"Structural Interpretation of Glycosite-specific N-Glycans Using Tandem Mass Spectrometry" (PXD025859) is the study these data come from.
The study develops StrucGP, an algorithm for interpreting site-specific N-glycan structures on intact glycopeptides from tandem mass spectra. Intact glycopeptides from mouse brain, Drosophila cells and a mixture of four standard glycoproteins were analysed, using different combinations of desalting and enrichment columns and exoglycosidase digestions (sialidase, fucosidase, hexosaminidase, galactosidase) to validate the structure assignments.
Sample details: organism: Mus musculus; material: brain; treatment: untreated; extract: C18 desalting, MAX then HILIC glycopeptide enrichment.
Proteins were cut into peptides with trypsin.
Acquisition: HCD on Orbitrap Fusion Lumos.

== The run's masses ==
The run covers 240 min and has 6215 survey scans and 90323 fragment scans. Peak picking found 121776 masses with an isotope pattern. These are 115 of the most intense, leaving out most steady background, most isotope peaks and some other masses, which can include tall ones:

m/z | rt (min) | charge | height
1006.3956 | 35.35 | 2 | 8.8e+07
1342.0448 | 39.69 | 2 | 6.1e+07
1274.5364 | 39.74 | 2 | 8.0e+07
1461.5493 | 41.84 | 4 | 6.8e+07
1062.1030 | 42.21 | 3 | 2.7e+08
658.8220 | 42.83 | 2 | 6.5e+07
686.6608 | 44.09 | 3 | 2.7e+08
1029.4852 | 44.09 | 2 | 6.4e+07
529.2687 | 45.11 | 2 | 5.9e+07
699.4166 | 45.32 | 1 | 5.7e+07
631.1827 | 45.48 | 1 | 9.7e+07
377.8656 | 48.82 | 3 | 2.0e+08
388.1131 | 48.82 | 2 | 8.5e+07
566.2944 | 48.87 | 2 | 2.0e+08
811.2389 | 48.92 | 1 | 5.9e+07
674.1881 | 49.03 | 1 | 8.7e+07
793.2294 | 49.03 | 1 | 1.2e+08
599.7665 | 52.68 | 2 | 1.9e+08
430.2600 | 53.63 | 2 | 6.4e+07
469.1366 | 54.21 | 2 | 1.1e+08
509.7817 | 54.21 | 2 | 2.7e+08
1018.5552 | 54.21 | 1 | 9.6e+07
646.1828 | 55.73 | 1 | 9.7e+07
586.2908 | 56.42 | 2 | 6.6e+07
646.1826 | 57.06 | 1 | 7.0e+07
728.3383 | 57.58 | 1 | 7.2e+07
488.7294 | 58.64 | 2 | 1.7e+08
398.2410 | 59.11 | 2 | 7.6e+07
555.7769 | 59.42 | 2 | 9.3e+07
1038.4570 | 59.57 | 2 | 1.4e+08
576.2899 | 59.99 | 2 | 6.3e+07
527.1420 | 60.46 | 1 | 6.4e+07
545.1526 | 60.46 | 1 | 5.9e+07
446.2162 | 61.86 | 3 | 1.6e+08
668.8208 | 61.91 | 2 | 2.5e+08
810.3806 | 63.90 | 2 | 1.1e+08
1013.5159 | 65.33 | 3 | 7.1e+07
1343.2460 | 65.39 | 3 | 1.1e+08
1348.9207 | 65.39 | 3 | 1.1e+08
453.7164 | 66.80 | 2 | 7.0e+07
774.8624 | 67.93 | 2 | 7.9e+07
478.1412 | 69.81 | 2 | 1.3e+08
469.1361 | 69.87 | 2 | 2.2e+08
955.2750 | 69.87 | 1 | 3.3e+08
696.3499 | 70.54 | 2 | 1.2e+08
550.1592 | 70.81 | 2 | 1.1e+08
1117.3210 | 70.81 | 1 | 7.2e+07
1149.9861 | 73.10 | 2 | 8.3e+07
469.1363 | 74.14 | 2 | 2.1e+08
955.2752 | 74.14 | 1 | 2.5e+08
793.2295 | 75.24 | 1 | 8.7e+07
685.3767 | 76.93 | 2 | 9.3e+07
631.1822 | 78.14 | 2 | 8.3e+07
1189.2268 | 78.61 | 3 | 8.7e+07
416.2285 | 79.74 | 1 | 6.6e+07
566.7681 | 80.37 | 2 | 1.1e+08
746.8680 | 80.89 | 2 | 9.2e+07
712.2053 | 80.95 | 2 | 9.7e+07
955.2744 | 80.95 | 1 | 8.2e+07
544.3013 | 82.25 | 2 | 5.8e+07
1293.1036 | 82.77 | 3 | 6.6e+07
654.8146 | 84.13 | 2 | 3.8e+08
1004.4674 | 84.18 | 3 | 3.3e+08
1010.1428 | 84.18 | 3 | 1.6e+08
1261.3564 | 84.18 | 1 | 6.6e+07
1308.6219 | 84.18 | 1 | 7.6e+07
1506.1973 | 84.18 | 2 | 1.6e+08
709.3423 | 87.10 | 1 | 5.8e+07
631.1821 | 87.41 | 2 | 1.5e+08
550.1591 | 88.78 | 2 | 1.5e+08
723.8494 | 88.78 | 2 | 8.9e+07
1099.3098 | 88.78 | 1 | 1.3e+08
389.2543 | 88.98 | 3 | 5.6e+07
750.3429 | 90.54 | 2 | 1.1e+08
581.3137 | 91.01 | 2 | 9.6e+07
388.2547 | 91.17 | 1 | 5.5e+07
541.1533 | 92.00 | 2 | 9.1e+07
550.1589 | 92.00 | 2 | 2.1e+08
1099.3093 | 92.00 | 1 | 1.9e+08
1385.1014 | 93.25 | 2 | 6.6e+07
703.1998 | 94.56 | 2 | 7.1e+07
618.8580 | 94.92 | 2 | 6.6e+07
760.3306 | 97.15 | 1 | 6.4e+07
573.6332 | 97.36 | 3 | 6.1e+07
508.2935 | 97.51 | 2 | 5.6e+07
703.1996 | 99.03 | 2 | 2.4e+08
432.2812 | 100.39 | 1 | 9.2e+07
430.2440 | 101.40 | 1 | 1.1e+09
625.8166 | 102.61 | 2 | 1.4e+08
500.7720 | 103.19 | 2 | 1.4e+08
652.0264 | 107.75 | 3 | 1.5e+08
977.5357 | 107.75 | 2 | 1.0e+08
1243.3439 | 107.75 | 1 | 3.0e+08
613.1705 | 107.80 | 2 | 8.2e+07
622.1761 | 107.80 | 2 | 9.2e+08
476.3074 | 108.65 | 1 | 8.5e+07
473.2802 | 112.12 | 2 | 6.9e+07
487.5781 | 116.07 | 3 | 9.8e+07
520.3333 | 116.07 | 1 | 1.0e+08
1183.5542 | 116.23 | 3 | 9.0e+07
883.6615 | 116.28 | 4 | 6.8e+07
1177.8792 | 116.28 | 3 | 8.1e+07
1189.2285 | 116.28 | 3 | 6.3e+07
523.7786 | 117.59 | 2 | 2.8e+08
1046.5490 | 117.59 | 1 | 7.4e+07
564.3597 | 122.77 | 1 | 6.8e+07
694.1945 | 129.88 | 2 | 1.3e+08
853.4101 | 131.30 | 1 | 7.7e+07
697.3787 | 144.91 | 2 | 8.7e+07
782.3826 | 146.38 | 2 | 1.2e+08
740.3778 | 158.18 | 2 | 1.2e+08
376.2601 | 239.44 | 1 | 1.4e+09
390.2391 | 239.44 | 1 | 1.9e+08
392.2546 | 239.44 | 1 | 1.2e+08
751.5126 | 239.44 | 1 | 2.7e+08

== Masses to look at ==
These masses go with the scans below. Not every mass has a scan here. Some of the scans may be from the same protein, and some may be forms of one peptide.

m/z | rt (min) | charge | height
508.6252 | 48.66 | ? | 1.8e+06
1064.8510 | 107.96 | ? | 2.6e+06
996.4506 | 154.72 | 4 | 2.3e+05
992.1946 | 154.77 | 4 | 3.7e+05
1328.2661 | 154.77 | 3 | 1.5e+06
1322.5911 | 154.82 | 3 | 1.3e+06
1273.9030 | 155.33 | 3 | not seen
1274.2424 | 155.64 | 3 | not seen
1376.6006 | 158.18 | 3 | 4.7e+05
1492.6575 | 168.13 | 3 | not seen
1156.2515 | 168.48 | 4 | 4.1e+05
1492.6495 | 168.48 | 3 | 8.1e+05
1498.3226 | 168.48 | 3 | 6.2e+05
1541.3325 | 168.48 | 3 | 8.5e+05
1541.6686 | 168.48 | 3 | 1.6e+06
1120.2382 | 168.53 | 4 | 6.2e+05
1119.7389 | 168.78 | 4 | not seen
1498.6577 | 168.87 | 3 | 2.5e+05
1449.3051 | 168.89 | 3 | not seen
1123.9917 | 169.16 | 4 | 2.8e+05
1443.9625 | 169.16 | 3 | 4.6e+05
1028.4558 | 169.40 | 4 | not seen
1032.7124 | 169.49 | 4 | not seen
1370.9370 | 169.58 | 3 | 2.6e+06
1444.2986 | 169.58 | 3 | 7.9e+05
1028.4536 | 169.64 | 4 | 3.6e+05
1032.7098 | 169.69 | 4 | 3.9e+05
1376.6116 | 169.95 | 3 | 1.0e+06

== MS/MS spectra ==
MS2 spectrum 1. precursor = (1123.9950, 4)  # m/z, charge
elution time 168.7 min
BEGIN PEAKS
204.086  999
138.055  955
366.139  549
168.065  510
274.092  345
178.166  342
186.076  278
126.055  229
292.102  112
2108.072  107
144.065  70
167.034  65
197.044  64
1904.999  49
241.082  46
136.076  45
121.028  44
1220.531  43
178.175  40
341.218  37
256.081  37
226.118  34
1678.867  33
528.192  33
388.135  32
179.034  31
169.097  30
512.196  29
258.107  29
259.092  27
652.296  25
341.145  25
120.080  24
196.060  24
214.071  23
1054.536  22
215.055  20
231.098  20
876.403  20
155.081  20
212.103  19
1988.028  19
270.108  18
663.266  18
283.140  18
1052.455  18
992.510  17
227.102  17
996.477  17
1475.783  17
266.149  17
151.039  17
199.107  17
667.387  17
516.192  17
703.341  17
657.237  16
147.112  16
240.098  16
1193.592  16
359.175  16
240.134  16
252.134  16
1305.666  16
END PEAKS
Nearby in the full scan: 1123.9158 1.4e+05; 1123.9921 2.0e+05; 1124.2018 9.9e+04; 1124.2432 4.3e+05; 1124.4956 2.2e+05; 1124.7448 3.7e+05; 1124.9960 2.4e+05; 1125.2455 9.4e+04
Call: LMNAPLYLAEWQNITK with an N-glycan of about 2588 Da, composition not settled 90%
Source protein: Amino acid transporter heavy chain SLC3A2 (Slc3a2, P10852)
Annotation: 147.11: y1+; 1475.78: y12+; 359.18: b3+; 138.06: HexNAc fragment oxonium; 144.07: HexNAc fragment oxonium; 168.07: HexNAc-2H2O oxonium; 186.08: HexNAc-H2O oxonium; 204.09: HexNAc oxonium; 366.14: HexHexNAc oxonium; 512.20: HexHexNAcFuc oxonium; 528.19: Hex2HexNAc oxonium; 1054.54: Y1++; 1905.00: Y0+; 2108.07: Y1+; 169.10: internal-AP; 283.14: internal-NAP; 136.08: imm. Y

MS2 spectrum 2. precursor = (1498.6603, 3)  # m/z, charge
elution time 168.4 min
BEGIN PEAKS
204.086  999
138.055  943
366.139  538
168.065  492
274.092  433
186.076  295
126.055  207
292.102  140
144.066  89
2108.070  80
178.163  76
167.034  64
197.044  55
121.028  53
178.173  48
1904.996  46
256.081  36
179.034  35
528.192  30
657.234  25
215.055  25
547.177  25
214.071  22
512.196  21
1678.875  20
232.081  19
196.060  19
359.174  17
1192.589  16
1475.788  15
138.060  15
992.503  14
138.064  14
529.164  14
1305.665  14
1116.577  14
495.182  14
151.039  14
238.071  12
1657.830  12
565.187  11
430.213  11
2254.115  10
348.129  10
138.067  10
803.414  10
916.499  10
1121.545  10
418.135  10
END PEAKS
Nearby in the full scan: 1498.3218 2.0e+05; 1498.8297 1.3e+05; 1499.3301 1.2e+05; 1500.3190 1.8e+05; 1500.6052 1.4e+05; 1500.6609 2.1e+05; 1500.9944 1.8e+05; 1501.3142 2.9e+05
Call: LMNAPLYLAEWQNITK plus an N-glycan near 2588 Da; its composition is open, taking the precursor as the M+1 isotope peak 90%
Source protein: Amino acid transporter heavy chain SLC3A2 (Slc3a2, P10852)
Annotation: 1475.79: y12+; 359.17: b3+; 430.21: b4+; 803.41: b7+; 916.50: b8+; 1116.58: b10+; 1657.83: b14+; 138.06: HexNAc fragment oxonium; 144.07: HexNAc fragment oxonium; 168.07: HexNAc-2H2O oxonium; 186.08: HexNAc-H2O oxonium; 204.09: HexNAc oxonium; 366.14: HexHexNAc oxonium; 512.20: HexHexNAcFuc oxonium; 528.19: Hex2HexNAc oxonium; 1905.00: Y0+; 2108.07: Y1+; 2254.12: Y1+Fuc+

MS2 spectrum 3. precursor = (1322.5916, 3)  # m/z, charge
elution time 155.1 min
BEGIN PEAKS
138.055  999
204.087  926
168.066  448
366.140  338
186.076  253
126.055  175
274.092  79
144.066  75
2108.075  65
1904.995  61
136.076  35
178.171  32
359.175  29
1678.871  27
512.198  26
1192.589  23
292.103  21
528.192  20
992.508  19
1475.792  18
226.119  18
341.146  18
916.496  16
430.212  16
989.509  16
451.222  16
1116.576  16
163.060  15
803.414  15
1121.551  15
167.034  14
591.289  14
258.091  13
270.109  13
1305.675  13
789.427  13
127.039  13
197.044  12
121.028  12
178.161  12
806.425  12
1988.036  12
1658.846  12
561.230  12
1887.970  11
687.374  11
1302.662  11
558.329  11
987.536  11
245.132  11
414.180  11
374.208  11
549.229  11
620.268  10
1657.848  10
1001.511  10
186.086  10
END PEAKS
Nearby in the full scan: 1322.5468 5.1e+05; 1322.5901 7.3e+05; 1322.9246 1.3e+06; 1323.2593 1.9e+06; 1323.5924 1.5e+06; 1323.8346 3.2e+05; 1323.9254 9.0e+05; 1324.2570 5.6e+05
Call: LMNAPLYLAEWQNITK plus an N-glycan near 2061 Da; its composition is open 90%
Source protein: Amino acid transporter heavy chain SLC3A2 (Slc3a2, P10852)
Annotation: 789.43: y6+; 989.51: y8+; 1475.79: y12+; 245.13: b2+; 359.18: b3+; 430.21: b4+; 803.41: b7+; 916.50: b8+; 987.54: b9+; 1116.58: b10+; 1302.66: b11+; 1657.85: b14+; 451.22: y7-NH3++; 138.06: HexNAc fragment oxonium; 144.07: HexNAc fragment oxonium; 168.07: HexNAc-2H2O oxonium; 186.08: HexNAc-H2O oxonium; 204.09: HexNAc oxonium; 366.14: HexHexNAc oxonium; 512.20: HexHexNAcFuc oxonium; 528.19: Hex2HexNAc oxonium; 1905.00: Y0+; 2108.08: Y1+; 186.09: internal-NA; 374.21: internal-PLY; 414.18: internal-MNAP; 558.33: internal-PLYLA; 687.37: internal-PLYLAE; 136.08: imm. Y; 1658.85: b14+ iso1

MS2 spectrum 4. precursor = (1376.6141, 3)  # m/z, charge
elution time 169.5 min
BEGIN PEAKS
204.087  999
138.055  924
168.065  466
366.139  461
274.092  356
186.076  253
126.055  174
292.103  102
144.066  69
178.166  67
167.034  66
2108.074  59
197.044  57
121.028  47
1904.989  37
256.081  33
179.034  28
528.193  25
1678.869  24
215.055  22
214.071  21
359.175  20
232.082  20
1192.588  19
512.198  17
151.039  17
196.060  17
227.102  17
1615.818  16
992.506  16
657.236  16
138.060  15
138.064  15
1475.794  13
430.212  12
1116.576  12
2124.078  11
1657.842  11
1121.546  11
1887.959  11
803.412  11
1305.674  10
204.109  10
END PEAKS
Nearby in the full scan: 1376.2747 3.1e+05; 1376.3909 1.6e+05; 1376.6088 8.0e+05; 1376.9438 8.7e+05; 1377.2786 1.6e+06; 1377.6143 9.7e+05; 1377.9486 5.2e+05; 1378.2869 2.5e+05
Call: LMNAPLYLAEWQNITK, glycosylated (about 2223 Da of glycan, composition uncertain) 90%
Source protein: Amino acid transporter heavy chain SLC3A2 (Slc3a2, P10852)
Annotation: 1475.79: y12+; 359.18: b3+; 430.21: b4+; 803.41: b7+; 1116.58: b10+; 1657.84: b14+; 138.06: HexNAc fragment oxonium; 144.07: HexNAc fragment oxonium; 168.07: HexNAc-2H2O oxonium; 186.08: HexNAc-H2O oxonium; 204.09: HexNAc oxonium; 366.14: HexHexNAc oxonium; 512.20: HexHexNAcFuc oxonium; 528.19: Hex2HexNAc oxonium; 1904.99: Y0+; 2108.07: Y1+

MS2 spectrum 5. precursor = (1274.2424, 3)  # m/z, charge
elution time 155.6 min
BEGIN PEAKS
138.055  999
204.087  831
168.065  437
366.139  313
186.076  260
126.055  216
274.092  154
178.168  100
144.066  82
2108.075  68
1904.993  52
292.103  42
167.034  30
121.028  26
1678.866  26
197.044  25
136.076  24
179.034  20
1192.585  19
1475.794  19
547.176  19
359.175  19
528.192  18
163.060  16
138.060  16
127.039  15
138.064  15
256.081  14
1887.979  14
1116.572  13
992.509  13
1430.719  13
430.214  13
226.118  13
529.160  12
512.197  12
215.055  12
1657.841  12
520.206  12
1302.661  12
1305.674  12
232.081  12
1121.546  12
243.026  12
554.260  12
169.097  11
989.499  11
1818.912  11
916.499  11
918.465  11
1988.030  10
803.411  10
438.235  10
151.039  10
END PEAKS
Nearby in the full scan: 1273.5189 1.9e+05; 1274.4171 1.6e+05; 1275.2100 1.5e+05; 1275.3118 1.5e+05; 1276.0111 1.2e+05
Call: LMNAPLYLAEWQNITK carrying about 1915 Da of N-glycan of unsettled composition, taking the precursor as the M+1 isotope peak 90%
Source protein: Amino acid transporter heavy chain SLC3A2 (Slc3a2, P10852)
Annotation: 918.47: y7+; 989.50: y8+; 1475.79: y12+; 359.18: b3+; 430.21: b4+; 803.41: b7+; 916.50: b8+; 1116.57: b10+; 1302.66: b11+; 1430.72: b12+; 1657.84: b14+; 138.06: HexNAc fragment oxonium; 144.07: HexNAc fragment oxonium; 168.07: HexNAc-2H2O oxonium; 186.08: HexNAc-H2O oxonium; 204.09: HexNAc oxonium; 366.14: HexHexNAc oxonium; 512.20: HexHexNAcFuc oxonium; 528.19: Hex2HexNAc oxonium; 1904.99: Y0+; 2108.08: Y1+; 169.10: internal-AP; 136.08: imm. Y

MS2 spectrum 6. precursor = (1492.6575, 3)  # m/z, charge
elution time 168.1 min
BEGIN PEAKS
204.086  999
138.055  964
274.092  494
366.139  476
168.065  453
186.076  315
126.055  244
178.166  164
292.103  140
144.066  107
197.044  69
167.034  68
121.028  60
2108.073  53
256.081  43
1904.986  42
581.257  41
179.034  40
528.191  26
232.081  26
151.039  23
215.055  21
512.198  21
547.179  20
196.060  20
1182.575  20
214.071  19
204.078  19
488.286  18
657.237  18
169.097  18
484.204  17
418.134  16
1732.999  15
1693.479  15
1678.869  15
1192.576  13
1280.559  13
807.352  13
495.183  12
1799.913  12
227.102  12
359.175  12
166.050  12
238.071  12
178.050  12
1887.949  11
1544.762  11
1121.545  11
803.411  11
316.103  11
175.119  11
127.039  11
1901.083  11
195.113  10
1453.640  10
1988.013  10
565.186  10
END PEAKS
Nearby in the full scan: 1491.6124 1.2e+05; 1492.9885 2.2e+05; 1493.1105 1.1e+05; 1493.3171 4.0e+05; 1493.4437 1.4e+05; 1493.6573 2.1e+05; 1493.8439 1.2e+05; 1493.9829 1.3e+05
Call: LMNAPLYLAEWQNITK with an N-glycan of about 2571 Da, composition not settled 90%
Source protein: Amino acid transporter heavy chain SLC3A2 (Slc3a2, P10852)
Annotation: 359.18: b3+; 803.41: b7+; 1544.76: b13+; 138.06: HexNAc fragment oxonium; 144.07: HexNAc fragment oxonium; 168.07: HexNAc-2H2O oxonium; 186.08: HexNAc-H2O oxonium; 204.09: HexNAc oxonium; 274.09: NeuAc-H2O oxonium; 292.10: NeuAc oxonium; 366.14: HexHexNAc oxonium; 512.20: HexHexNAcFuc oxonium; 528.19: Hex2HexNAc oxonium; 657.24: HexHexNAcNeuAc oxonium; 1904.99: Y0+; 2108.07: Y1+; 169.10: internal-AP

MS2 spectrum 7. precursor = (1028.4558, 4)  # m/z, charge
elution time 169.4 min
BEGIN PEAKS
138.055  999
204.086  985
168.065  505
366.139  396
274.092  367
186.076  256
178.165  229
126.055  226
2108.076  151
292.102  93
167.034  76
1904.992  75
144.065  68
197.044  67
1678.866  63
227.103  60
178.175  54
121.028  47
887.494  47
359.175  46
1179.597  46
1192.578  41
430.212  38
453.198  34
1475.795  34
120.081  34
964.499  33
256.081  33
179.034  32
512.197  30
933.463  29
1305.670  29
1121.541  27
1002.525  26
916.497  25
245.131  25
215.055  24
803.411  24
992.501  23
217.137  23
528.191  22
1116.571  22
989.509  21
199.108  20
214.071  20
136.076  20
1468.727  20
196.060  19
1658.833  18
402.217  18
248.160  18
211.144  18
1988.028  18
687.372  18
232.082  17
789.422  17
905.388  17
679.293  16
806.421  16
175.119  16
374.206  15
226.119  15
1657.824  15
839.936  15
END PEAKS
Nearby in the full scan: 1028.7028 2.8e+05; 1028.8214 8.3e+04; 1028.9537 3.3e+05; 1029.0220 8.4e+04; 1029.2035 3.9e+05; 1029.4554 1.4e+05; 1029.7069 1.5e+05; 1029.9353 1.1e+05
Call: LMNAPLYLAEWQNITK plus an N-glycan near 2206 Da; its composition is open 90%
Source protein: Amino acid transporter heavy chain SLC3A2 (Slc3a2, P10852)
Annotation: 248.16: y2+; 789.42: y6+; 989.51: y8+; 1475.80: y12+; 245.13: b2+; 359.18: b3+; 430.21: b4+; 803.41: b7+; 916.50: b8+; 1116.57: b10+; 1657.82: b14+; 217.14: a2+; 402.22: a4+; 138.06: HexNAc fragment oxonium; 144.07: HexNAc fragment oxonium; 168.07: HexNAc-2H2O oxonium; 186.08: HexNAc-H2O oxonium; 204.09: HexNAc oxonium; 274.09: NeuAc-H2O oxonium; 292.10: NeuAc oxonium; 366.14: HexHexNAc oxonium; 512.20: HexHexNAcFuc oxonium; 528.19: Hex2HexNAc oxonium; 1904.99: Y0+; 2108.08: Y1+; 211.14: internal-PL; 374.21: internal-PLY; 687.37: internal-PLYLAE; 136.08: imm. Y; 1658.83: b14+ iso1

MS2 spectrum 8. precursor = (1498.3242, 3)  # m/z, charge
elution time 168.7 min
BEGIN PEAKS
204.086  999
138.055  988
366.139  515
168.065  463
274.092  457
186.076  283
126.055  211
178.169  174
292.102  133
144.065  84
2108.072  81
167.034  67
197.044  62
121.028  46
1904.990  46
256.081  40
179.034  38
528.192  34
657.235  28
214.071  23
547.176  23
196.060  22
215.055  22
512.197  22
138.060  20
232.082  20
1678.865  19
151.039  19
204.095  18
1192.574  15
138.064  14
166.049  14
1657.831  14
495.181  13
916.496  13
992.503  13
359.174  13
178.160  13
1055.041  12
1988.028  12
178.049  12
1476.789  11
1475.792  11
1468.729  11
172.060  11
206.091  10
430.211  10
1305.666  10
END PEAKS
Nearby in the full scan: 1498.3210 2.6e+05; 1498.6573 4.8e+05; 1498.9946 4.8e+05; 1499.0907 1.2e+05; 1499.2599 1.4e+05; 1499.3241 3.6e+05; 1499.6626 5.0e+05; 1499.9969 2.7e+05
Call: LMNAPLYLAEWQNITK with an N-glycan of about 2588 Da, composition not settled 90%
Source protein: Amino acid transporter heavy chain SLC3A2 (Slc3a2, P10852)
Annotation: 1475.79: y12+; 359.17: b3+; 430.21: b4+; 916.50: b8+; 1657.83: b14+; 138.06: HexNAc fragment oxonium; 144.07: HexNAc fragment oxonium; 168.07: HexNAc-2H2O oxonium; 186.08: HexNAc-H2O oxonium; 204.09: HexNAc oxonium; 366.14: HexHexNAc oxonium; 512.20: HexHexNAcFuc oxonium; 528.19: Hex2HexNAc oxonium; 1904.99: Y0+; 2108.07: Y1+; 1476.79: y12+ iso1

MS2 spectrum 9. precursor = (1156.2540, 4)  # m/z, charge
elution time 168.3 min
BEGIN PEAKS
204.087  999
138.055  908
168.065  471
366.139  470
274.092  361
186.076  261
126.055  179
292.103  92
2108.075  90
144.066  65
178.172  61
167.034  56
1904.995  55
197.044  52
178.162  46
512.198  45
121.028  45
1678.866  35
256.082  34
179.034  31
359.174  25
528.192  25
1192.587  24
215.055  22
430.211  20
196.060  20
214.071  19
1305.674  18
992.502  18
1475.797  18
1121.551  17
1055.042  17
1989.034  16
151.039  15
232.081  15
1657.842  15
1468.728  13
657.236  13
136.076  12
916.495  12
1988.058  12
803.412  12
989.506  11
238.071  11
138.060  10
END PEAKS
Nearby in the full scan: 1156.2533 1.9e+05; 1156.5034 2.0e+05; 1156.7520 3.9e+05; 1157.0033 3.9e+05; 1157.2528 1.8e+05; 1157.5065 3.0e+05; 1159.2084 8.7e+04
Call: LMNAPLYLAEWQNITK plus an N-glycan near 2717 Da; its composition is open 90%
Source protein: Amino acid transporter heavy chain SLC3A2 (Slc3a2, P10852)
Annotation: 989.51: y8+; 1475.80: y12+; 359.17: b3+; 430.21: b4+; 803.41: b7+; 916.50: b8+; 1657.84: b14+; 138.06: HexNAc fragment oxonium; 144.07: HexNAc fragment oxonium; 168.07: HexNAc-2H2O oxonium; 186.08: HexNAc-H2O oxonium; 204.09: HexNAc oxonium; 274.09: NeuAc-H2O oxonium; 292.10: NeuAc oxonium; 366.14: HexHexNAc oxonium; 512.20: HexHexNAcFuc oxonium; 528.19: Hex2HexNAc oxonium; 657.24: HexHexNAcNeuAc oxonium; 1905.00: Y0+; 2108.08: Y1+; 136.08: imm. Y

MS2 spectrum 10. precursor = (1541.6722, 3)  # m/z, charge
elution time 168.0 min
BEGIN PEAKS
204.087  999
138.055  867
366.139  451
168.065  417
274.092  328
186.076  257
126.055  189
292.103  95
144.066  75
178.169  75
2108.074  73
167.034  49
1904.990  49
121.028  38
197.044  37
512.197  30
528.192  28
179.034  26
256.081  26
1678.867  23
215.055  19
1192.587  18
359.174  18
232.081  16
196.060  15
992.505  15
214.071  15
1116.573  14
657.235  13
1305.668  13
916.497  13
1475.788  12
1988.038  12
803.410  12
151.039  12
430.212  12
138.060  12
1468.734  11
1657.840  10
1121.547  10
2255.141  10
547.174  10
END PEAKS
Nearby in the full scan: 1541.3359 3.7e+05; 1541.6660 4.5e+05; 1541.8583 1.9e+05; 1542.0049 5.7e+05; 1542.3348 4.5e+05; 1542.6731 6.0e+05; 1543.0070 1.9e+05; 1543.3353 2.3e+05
Call: LMNAPLYLAEWQNITK with an N-glycan of about 2718 Da, composition not settled 90%
Source protein: Amino acid transporter heavy chain SLC3A2 (Slc3a2, P10852)
Annotation: 1475.79: y12+; 359.17: b3+; 430.21: b4+; 803.41: b7+; 916.50: b8+; 1116.57: b10+; 1657.84: b14+; 138.06: HexNAc fragment oxonium; 144.07: HexNAc fragment oxonium; 168.07: HexNAc-2H2O oxonium; 186.08: HexNAc-H2O oxonium; 204.09: HexNAc oxonium; 366.14: HexHexNAc oxonium; 528.19: Hex2HexNAc oxonium; 1904.99: Y0+; 2108.07: Y1+

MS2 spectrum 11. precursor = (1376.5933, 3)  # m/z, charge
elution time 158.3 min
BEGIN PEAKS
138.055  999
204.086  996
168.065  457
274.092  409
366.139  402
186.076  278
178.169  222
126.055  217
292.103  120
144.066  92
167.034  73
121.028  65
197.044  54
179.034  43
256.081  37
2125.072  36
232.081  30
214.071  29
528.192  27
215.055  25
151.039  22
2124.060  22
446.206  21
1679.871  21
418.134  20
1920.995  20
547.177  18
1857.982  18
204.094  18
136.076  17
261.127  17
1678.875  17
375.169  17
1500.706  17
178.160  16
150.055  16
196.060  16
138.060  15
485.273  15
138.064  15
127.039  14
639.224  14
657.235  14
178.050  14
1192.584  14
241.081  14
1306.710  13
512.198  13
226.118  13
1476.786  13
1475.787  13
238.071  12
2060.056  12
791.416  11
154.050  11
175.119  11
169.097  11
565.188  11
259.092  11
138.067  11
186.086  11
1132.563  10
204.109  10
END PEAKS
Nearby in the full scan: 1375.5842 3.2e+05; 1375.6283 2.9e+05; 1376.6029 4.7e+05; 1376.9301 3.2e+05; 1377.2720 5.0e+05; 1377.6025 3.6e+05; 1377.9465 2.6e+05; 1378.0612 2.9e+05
Call: LM[Oxidation]NAPLYLAEWQNITK with an N-glycan of about 2206 Da, composition not settled, taking the precursor as the M+1 isotope peak 90%
Source protein: Amino acid transporter heavy chain SLC3A2 (Slc3a2, P10852)
Annotation: 1475.79: y12+; 261.13: b2+; 375.17: b3+; 446.21: b4+; 1132.56: b10+; 138.06: HexNAc fragment oxonium; 144.07: HexNAc fragment oxonium; 168.07: HexNAc-2H2O oxonium; 186.08: HexNAc-H2O oxonium; 204.09: HexNAc oxonium; 274.09: NeuAc-H2O oxonium; 292.10: NeuAc oxonium; 366.14: HexHexNAc oxonium; 512.20: HexHexNAcFuc oxonium; 528.19: Hex2HexNAc oxonium; 657.24: HexHexNAcNeuAc oxonium; 1921.00: Y0+; 2124.06: Y1+; 169.10: internal-AP; 186.09: internal-NA; 136.08: imm. Y; 1476.79: y12+ iso1; 2125.07: Y1+ iso1

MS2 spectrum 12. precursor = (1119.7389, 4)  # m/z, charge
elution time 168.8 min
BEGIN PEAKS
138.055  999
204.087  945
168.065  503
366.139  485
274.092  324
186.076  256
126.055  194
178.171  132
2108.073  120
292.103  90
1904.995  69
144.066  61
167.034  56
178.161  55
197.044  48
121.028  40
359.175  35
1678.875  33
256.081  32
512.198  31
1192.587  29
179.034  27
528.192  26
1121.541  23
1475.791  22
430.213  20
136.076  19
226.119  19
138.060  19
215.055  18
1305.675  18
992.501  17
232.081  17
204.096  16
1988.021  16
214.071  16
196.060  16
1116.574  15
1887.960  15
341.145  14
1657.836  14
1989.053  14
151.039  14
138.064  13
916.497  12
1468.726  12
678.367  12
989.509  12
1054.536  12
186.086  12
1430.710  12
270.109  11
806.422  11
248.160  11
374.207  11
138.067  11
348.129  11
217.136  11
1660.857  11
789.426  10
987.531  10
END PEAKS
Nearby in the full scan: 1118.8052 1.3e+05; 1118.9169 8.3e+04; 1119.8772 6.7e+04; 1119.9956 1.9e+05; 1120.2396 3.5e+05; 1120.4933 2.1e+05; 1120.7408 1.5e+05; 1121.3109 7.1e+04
Call: LMNAPLYLAEWQNITK, glycosylated (about 2571 Da of glycan, composition uncertain) 90%
Source protein: Amino acid transporter heavy chain SLC3A2 (Slc3a2, P10852)
Annotation: 248.16: y2+; 789.43: y6+; 989.51: y8+; 1475.79: y12+; 1660.86: y14+; 359.18: b3+; 430.21: b4+; 916.50: b8+; 987.53: b9+; 1116.57: b10+; 1430.71: b12+; 1657.84: b14+; 217.14: a2+; 138.06: HexNAc fragment oxonium; 144.07: HexNAc fragment oxonium; 168.07: HexNAc-2H2O oxonium; 186.08: HexNAc-H2O oxonium; 204.09: HexNAc oxonium; 274.09: NeuAc-H2O oxonium; 292.10: NeuAc oxonium; 366.14: HexHexNAc oxonium; 512.20: HexHexNAcFuc oxonium; 528.19: Hex2HexNAc oxonium; 1054.54: Y1++; 1905.00: Y0+; 2108.07: Y1+; 186.09: internal-NA; 374.21: internal-PLY; 136.08: imm. Y

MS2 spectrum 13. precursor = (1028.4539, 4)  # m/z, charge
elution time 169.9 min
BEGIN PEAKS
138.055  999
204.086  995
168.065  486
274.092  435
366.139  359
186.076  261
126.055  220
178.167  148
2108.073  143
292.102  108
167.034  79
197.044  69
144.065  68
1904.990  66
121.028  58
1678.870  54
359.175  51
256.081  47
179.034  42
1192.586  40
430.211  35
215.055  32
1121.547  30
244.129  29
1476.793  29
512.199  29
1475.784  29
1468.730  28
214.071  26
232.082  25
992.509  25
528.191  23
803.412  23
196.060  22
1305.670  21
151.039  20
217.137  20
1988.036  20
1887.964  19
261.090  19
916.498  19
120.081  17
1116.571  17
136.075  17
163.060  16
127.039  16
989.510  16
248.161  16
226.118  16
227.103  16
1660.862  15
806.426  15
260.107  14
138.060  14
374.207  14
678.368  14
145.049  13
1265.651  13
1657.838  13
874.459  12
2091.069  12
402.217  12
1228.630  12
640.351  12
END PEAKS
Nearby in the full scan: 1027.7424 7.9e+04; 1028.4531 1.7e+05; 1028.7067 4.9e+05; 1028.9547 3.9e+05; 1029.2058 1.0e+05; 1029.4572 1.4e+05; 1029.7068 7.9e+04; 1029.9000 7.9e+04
Call: LMNAPLYLAEWQNITK carrying about 2206 Da of N-glycan of unsettled composition 90%
Source protein: Amino acid transporter heavy chain SLC3A2 (Slc3a2, P10852)
Annotation: 248.16: y2+; 989.51: y8+; 1265.65: y10+; 1475.78: y12+; 1660.86: y14+; 359.18: b3+; 430.21: b4+; 640.35: b6+; 803.41: b7+; 916.50: b8+; 1116.57: b10+; 1657.84: b14+; 217.14: a2+; 402.22: a4+; 138.06: HexNAc fragment oxonium; 144.07: HexNAc fragment oxonium; 168.07: HexNAc-2H2O oxonium; 186.08: HexNAc-H2O oxonium; 204.09: HexNAc oxonium; 274.09: NeuAc-H2O oxonium; 292.10: NeuAc oxonium; 366.14: HexHexNAc oxonium; 512.20: HexHexNAcFuc oxonium; 528.19: Hex2HexNAc oxonium; 1904.99: Y0+; 2108.07: Y1+; 374.21: internal-PLY; 136.08: imm. Y; 1476.79: y12+ iso1

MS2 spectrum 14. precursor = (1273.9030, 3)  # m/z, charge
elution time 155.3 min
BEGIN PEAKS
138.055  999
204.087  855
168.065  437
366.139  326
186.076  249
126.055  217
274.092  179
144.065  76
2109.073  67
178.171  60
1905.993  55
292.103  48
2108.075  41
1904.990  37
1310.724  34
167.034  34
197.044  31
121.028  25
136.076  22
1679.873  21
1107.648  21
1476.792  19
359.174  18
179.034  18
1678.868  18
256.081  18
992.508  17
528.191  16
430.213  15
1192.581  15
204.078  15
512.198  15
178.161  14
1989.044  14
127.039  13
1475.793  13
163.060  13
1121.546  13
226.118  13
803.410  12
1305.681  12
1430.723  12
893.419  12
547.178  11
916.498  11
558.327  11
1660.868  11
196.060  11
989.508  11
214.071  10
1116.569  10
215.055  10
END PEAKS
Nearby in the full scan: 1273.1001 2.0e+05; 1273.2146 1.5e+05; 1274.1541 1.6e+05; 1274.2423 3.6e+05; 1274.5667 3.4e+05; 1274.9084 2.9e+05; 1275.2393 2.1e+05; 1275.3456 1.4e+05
Call: LMNAPLYLAEWQNITK plus an N-glycan near 1915 Da; its composition is open 90%
Source protein: Amino acid transporter heavy chain SLC3A2 (Slc3a2, P10852)
Annotation: 989.51: y8+; 1475.79: y12+; 1660.87: y14+; 359.17: b3+; 430.21: b4+; 803.41: b7+; 916.50: b8+; 1116.57: b10+; 1430.72: b12+; 138.06: HexNAc fragment oxonium; 144.07: HexNAc fragment oxonium; 168.07: HexNAc-2H2O oxonium; 186.08: HexNAc-H2O oxonium; 204.09: HexNAc oxonium; 366.14: HexHexNAc oxonium; 512.20: HexHexNAcFuc oxonium; 528.19: Hex2HexNAc oxonium; 1904.99: Y0+; 2108.08: Y1+; 558.33: internal-PLYLA; 136.08: imm. Y; 1476.79: y12+ iso1; 1905.99: Y0+ iso1; 2109.07: Y1+ iso1

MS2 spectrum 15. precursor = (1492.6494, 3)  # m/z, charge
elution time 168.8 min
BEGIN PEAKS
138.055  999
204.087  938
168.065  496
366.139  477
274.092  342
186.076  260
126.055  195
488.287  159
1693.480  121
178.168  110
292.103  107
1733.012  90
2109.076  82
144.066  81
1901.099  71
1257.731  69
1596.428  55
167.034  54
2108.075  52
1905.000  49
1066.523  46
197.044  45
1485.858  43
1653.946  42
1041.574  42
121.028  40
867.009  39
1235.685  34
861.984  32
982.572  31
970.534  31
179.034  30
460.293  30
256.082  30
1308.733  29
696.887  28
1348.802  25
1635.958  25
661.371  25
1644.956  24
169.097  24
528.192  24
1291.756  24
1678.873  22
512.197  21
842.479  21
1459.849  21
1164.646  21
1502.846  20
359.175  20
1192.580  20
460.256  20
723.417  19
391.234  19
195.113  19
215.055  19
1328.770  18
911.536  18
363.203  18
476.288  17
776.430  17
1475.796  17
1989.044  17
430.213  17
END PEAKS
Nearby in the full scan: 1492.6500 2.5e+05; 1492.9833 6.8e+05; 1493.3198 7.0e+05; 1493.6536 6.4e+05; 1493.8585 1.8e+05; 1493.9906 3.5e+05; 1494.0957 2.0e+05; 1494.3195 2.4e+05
Call: no reliable match

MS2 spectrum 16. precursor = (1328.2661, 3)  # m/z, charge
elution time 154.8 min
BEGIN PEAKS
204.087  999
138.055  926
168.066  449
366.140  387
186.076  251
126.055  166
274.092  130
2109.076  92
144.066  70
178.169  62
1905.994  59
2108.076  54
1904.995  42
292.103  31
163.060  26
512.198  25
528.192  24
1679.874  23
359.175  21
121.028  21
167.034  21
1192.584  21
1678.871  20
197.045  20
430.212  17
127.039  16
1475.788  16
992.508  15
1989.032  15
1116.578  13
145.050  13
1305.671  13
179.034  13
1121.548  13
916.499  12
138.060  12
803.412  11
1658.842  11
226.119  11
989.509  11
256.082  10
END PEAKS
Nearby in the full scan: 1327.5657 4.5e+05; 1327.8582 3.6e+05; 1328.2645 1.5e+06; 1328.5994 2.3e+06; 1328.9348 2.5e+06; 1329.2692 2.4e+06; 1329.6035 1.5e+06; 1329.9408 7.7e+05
Call: LMNAPLYLAEWQNITK carrying about 2077 Da of N-glycan of unsettled composition, taking the precursor as the M+1 isotope peak 90%
Source protein: Amino acid transporter heavy chain SLC3A2 (Slc3a2, P10852)
Annotation: 989.51: y8+; 1475.79: y12+; 359.18: b3+; 430.21: b4+; 803.41: b7+; 916.50: b8+; 1116.58: b10+; 138.06: HexNAc fragment oxonium; 144.07: HexNAc fragment oxonium; 168.07: HexNAc-2H2O oxonium; 186.08: HexNAc-H2O oxonium; 204.09: HexNAc oxonium; 366.14: HexHexNAc oxonium; 512.20: HexHexNAcFuc oxonium; 528.19: Hex2HexNAc oxonium; 1905.00: Y0+; 2108.08: Y1+; 1905.99: Y0+ iso1; 2109.08: Y1+ iso1

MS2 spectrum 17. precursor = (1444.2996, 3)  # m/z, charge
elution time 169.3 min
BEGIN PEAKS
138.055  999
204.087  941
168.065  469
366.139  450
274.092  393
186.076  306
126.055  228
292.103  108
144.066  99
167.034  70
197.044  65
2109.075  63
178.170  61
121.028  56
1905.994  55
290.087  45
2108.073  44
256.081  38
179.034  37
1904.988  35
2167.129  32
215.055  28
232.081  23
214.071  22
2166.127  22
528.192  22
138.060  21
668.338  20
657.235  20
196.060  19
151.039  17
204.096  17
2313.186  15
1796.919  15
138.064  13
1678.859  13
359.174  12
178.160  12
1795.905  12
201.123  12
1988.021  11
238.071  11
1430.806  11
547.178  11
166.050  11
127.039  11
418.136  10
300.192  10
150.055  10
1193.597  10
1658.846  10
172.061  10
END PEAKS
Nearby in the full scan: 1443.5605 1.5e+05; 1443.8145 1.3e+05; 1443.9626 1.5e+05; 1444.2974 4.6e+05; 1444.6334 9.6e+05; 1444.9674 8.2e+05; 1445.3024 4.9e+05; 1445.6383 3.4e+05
Call: no confident match

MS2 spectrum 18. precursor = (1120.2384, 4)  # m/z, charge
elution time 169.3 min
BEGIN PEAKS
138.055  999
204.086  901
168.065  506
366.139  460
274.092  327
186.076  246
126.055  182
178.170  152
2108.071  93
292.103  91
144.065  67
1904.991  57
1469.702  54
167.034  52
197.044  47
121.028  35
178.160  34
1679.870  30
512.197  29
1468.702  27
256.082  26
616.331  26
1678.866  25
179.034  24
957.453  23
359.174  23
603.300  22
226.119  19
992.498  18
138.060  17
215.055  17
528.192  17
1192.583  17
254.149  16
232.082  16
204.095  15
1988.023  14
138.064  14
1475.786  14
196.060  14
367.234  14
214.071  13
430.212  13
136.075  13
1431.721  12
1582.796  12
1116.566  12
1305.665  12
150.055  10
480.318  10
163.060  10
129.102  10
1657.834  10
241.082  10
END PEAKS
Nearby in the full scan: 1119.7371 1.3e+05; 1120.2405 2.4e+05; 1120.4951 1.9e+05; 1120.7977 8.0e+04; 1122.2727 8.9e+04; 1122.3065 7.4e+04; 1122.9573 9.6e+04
Call: LMNAPLYLAEWQNITK carrying about 2571 Da of N-glycan of unsettled composition, taking the precursor as the M+2 isotope peak 90%
Source protein: Amino acid transporter heavy chain SLC3A2 (Slc3a2, P10852)
Annotation: 1475.79: y12+; 359.17: b3+; 430.21: b4+; 1116.57: b10+; 1657.83: b14+; 129.10: y1-H2O+; 138.06: HexNAc fragment oxonium; 144.07: HexNAc fragment oxonium; 168.07: HexNAc-2H2O oxonium; 186.08: HexNAc-H2O oxonium; 204.09: HexNAc oxonium; 274.09: NeuAc-H2O oxonium; 292.10: NeuAc oxonium; 366.14: HexHexNAc oxonium; 512.20: HexHexNAcFuc oxonium; 528.19: Hex2HexNAc oxonium; 1904.99: Y0+; 2108.07: Y1+; 136.08: imm. Y

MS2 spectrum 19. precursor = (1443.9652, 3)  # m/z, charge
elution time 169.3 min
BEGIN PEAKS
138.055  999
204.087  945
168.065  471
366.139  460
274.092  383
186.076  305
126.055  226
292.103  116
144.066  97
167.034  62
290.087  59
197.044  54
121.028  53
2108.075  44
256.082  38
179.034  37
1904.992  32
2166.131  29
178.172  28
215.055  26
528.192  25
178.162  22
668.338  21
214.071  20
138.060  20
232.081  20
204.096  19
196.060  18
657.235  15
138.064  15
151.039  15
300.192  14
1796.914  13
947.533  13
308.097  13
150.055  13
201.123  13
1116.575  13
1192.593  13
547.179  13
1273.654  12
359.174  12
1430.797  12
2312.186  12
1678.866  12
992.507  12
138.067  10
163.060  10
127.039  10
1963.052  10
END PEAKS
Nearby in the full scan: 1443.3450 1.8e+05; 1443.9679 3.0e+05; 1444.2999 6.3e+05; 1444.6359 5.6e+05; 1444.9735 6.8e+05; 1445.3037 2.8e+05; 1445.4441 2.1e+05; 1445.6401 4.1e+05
Call: not identified

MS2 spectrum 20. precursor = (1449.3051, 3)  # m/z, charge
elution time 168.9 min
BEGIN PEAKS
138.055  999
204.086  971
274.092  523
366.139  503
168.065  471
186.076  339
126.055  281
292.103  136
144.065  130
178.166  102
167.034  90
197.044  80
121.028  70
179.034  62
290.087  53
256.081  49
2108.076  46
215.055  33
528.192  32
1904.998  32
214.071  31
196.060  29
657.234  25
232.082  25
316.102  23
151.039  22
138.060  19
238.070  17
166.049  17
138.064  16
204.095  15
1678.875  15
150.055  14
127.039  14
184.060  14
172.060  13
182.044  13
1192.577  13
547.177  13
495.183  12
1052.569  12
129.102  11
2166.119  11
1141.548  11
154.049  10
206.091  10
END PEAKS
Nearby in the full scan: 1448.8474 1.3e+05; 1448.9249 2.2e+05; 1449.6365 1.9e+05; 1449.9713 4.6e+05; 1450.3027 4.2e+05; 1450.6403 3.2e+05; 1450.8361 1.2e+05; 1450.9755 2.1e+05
Call: no reliable match

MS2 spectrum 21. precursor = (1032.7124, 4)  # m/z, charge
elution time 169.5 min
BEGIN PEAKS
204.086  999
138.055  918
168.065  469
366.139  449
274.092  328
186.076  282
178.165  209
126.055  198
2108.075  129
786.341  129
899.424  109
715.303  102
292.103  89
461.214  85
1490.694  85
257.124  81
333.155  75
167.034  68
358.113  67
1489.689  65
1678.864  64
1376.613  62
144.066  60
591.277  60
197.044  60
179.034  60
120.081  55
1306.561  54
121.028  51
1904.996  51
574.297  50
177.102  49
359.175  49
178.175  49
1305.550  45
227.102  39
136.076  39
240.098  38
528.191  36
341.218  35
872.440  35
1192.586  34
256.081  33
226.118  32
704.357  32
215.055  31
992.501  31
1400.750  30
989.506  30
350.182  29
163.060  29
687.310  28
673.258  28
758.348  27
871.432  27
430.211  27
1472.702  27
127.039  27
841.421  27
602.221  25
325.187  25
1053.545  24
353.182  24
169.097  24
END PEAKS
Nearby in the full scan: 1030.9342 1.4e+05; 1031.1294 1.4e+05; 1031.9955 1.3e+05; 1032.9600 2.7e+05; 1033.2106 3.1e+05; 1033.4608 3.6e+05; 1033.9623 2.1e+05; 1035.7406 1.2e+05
Call: LMNAPLYLAEWQNITK with an N-glycan of about 2223 Da, composition not settled 90%
Source protein: Amino acid transporter heavy chain SLC3A2 (Slc3a2, P10852)
Annotation: 989.51: y8+; 359.18: b3+; 430.21: b4+; 138.06: HexNAc fragment oxonium; 144.07: HexNAc fragment oxonium; 168.07: HexNAc-2H2O oxonium; 186.08: HexNAc-H2O oxonium; 204.09: HexNAc oxonium; 366.14: HexHexNAc oxonium; 528.19: Hex2HexNAc oxonium; 1905.00: Y0+; 2108.08: Y1+; 1376.61: p+++; 169.10: internal-AP; 136.08: imm. Y

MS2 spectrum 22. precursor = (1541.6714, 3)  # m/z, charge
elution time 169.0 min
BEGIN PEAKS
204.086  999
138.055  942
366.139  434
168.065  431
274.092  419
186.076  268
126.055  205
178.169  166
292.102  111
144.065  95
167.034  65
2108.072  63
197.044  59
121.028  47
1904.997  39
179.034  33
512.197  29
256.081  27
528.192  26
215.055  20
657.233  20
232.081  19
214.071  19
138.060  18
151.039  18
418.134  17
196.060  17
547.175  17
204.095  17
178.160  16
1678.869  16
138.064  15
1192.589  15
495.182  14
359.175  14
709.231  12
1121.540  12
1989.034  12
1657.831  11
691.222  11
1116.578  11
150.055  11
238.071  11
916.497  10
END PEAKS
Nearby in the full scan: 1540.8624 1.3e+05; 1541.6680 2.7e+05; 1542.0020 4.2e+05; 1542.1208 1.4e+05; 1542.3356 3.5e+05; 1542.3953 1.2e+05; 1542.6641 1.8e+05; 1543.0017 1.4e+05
Call: LMNAPLYLAEWQNITK carrying about 2718 Da of N-glycan of unsettled composition 90%
Source protein: Amino acid transporter heavy chain SLC3A2 (Slc3a2, P10852)
Annotation: 359.18: b3+; 916.50: b8+; 1116.58: b10+; 1657.83: b14+; 138.06: HexNAc fragment oxonium; 144.07: HexNAc fragment oxonium; 168.07: HexNAc-2H2O oxonium; 186.08: HexNAc-H2O oxonium; 204.09: HexNAc oxonium; 366.14: HexHexNAc oxonium; 528.19: Hex2HexNAc oxonium; 1905.00: Y0+; 2108.07: Y1+

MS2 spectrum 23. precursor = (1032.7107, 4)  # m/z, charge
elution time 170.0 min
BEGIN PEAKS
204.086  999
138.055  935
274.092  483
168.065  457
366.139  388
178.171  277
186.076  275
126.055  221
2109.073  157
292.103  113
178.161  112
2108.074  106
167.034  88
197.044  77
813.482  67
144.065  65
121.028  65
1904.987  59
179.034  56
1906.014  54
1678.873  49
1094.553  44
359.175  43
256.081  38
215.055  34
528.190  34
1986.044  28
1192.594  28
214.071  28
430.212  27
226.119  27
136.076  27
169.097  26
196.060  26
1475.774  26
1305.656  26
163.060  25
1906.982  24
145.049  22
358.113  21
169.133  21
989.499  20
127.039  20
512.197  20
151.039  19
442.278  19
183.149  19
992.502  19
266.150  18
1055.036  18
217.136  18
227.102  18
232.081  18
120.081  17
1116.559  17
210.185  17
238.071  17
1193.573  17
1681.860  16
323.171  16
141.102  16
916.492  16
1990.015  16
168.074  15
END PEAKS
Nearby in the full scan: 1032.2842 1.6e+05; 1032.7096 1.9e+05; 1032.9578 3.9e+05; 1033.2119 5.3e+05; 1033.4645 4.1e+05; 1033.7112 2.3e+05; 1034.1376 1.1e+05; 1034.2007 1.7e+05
Call: LMNAPLYLAEWQNITK plus an N-glycan near 2223 Da; its composition is open 90%
Source protein: Amino acid transporter heavy chain SLC3A2 (Slc3a2, P10852)
Annotation: 989.50: y8+; 1475.77: y12+; 359.18: b3+; 430.21: b4+; 916.49: b8+; 1116.56: b10+; 217.14: a2+; 138.06: HexNAc fragment oxonium; 144.07: HexNAc fragment oxonium; 168.07: HexNAc-2H2O oxonium; 186.08: HexNAc-H2O oxonium; 204.09: HexNAc oxonium; 366.14: HexHexNAc oxonium; 512.20: HexHexNAcFuc oxonium; 528.19: Hex2HexNAc oxonium; 1904.99: Y0+; 2108.07: Y1+; 141.10: internal-AP-CO; 169.10: internal-AP; 136.08: imm. Y; 2109.07: Y1+ iso1

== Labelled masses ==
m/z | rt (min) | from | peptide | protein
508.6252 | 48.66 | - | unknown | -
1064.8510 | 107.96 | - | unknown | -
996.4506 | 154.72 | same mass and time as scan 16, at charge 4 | LMNAPLYLAEWQNITK, glycosylated (about 2077 Da of glycan, composition uncertain), taking the precursor as the M+1 isotope peak | Slc3a2
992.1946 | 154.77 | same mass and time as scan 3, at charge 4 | LMNAPLYLAEWQNITK with an N-glycan of about 2061 Da, composition not settled | Slc3a2
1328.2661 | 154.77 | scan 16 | LMNAPLYLAEWQNITK carrying about 2077 Da of N-glycan of unsettled composition, taking the precursor as the M+1 isotope peak | Slc3a2
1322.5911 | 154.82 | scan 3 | LMNAPLYLAEWQNITK with an N-glycan of about 2061 Da, composition not settled | Slc3a2
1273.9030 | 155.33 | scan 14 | LMNAPLYLAEWQNITK with an N-glycan of about 1915 Da, composition not settled | Slc3a2
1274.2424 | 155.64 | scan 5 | LMNAPLYLAEWQNITK, glycosylated (about 1915 Da of glycan, composition uncertain), taking the precursor as the M+1 isotope peak | Slc3a2
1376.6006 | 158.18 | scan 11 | LM[Oxidation]NAPLYLAEWQNITK, glycosylated (about 2206 Da of glycan, composition uncertain), taking the precursor as the M+1 isotope peak | Slc3a2
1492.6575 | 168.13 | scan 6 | LMNAPLYLAEWQNITK carrying about 2571 Da of N-glycan of unsettled composition | Slc3a2
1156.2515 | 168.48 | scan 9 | LMNAPLYLAEWQNITK carrying about 2717 Da of N-glycan of unsettled composition | Slc3a2
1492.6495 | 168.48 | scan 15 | unknown | -
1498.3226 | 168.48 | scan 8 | LMNAPLYLAEWQNITK plus an N-glycan near 2588 Da; its composition is open | Slc3a2
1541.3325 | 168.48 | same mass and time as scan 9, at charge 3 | LMNAPLYLAEWQNITK plus an N-glycan near 2717 Da; its composition is open | Slc3a2
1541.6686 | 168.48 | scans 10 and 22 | LMNAPLYLAEWQNITK plus an N-glycan near 2718 Da; its composition is open | Slc3a2
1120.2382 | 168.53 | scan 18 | LMNAPLYLAEWQNITK carrying about 2571 Da of N-glycan of unsettled composition, taking the precursor as the M+2 isotope peak | Slc3a2
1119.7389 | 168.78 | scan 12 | LMNAPLYLAEWQNITK, glycosylated (about 2571 Da of glycan, composition uncertain) | Slc3a2
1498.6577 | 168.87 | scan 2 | LMNAPLYLAEWQNITK with an N-glycan of about 2588 Da, composition not settled, taking the precursor as the M+1 isotope peak | Slc3a2
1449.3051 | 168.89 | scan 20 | unknown | -
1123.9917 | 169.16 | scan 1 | LMNAPLYLAEWQNITK carrying about 2588 Da of N-glycan of unsettled composition | Slc3a2
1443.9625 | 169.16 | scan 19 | unknown | -
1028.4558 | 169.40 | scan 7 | LMNAPLYLAEWQNITK with an N-glycan of about 2206 Da, composition not settled | Slc3a2
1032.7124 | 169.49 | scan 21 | LMNAPLYLAEWQNITK, glycosylated (about 2223 Da of glycan, composition uncertain) | Slc3a2
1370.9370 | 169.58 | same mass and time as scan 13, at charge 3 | LMNAPLYLAEWQNITK with an N-glycan of about 2206 Da, composition not settled | Slc3a2
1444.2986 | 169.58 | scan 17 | unknown | -
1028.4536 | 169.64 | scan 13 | LMNAPLYLAEWQNITK carrying about 2206 Da of N-glycan of unsettled composition | Slc3a2
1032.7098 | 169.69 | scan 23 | LMNAPLYLAEWQNITK plus an N-glycan near 2223 Da; its composition is open | Slc3a2
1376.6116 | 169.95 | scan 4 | LMNAPLYLAEWQNITK with an N-glycan of about 2223 Da, composition not settled | Slc3a2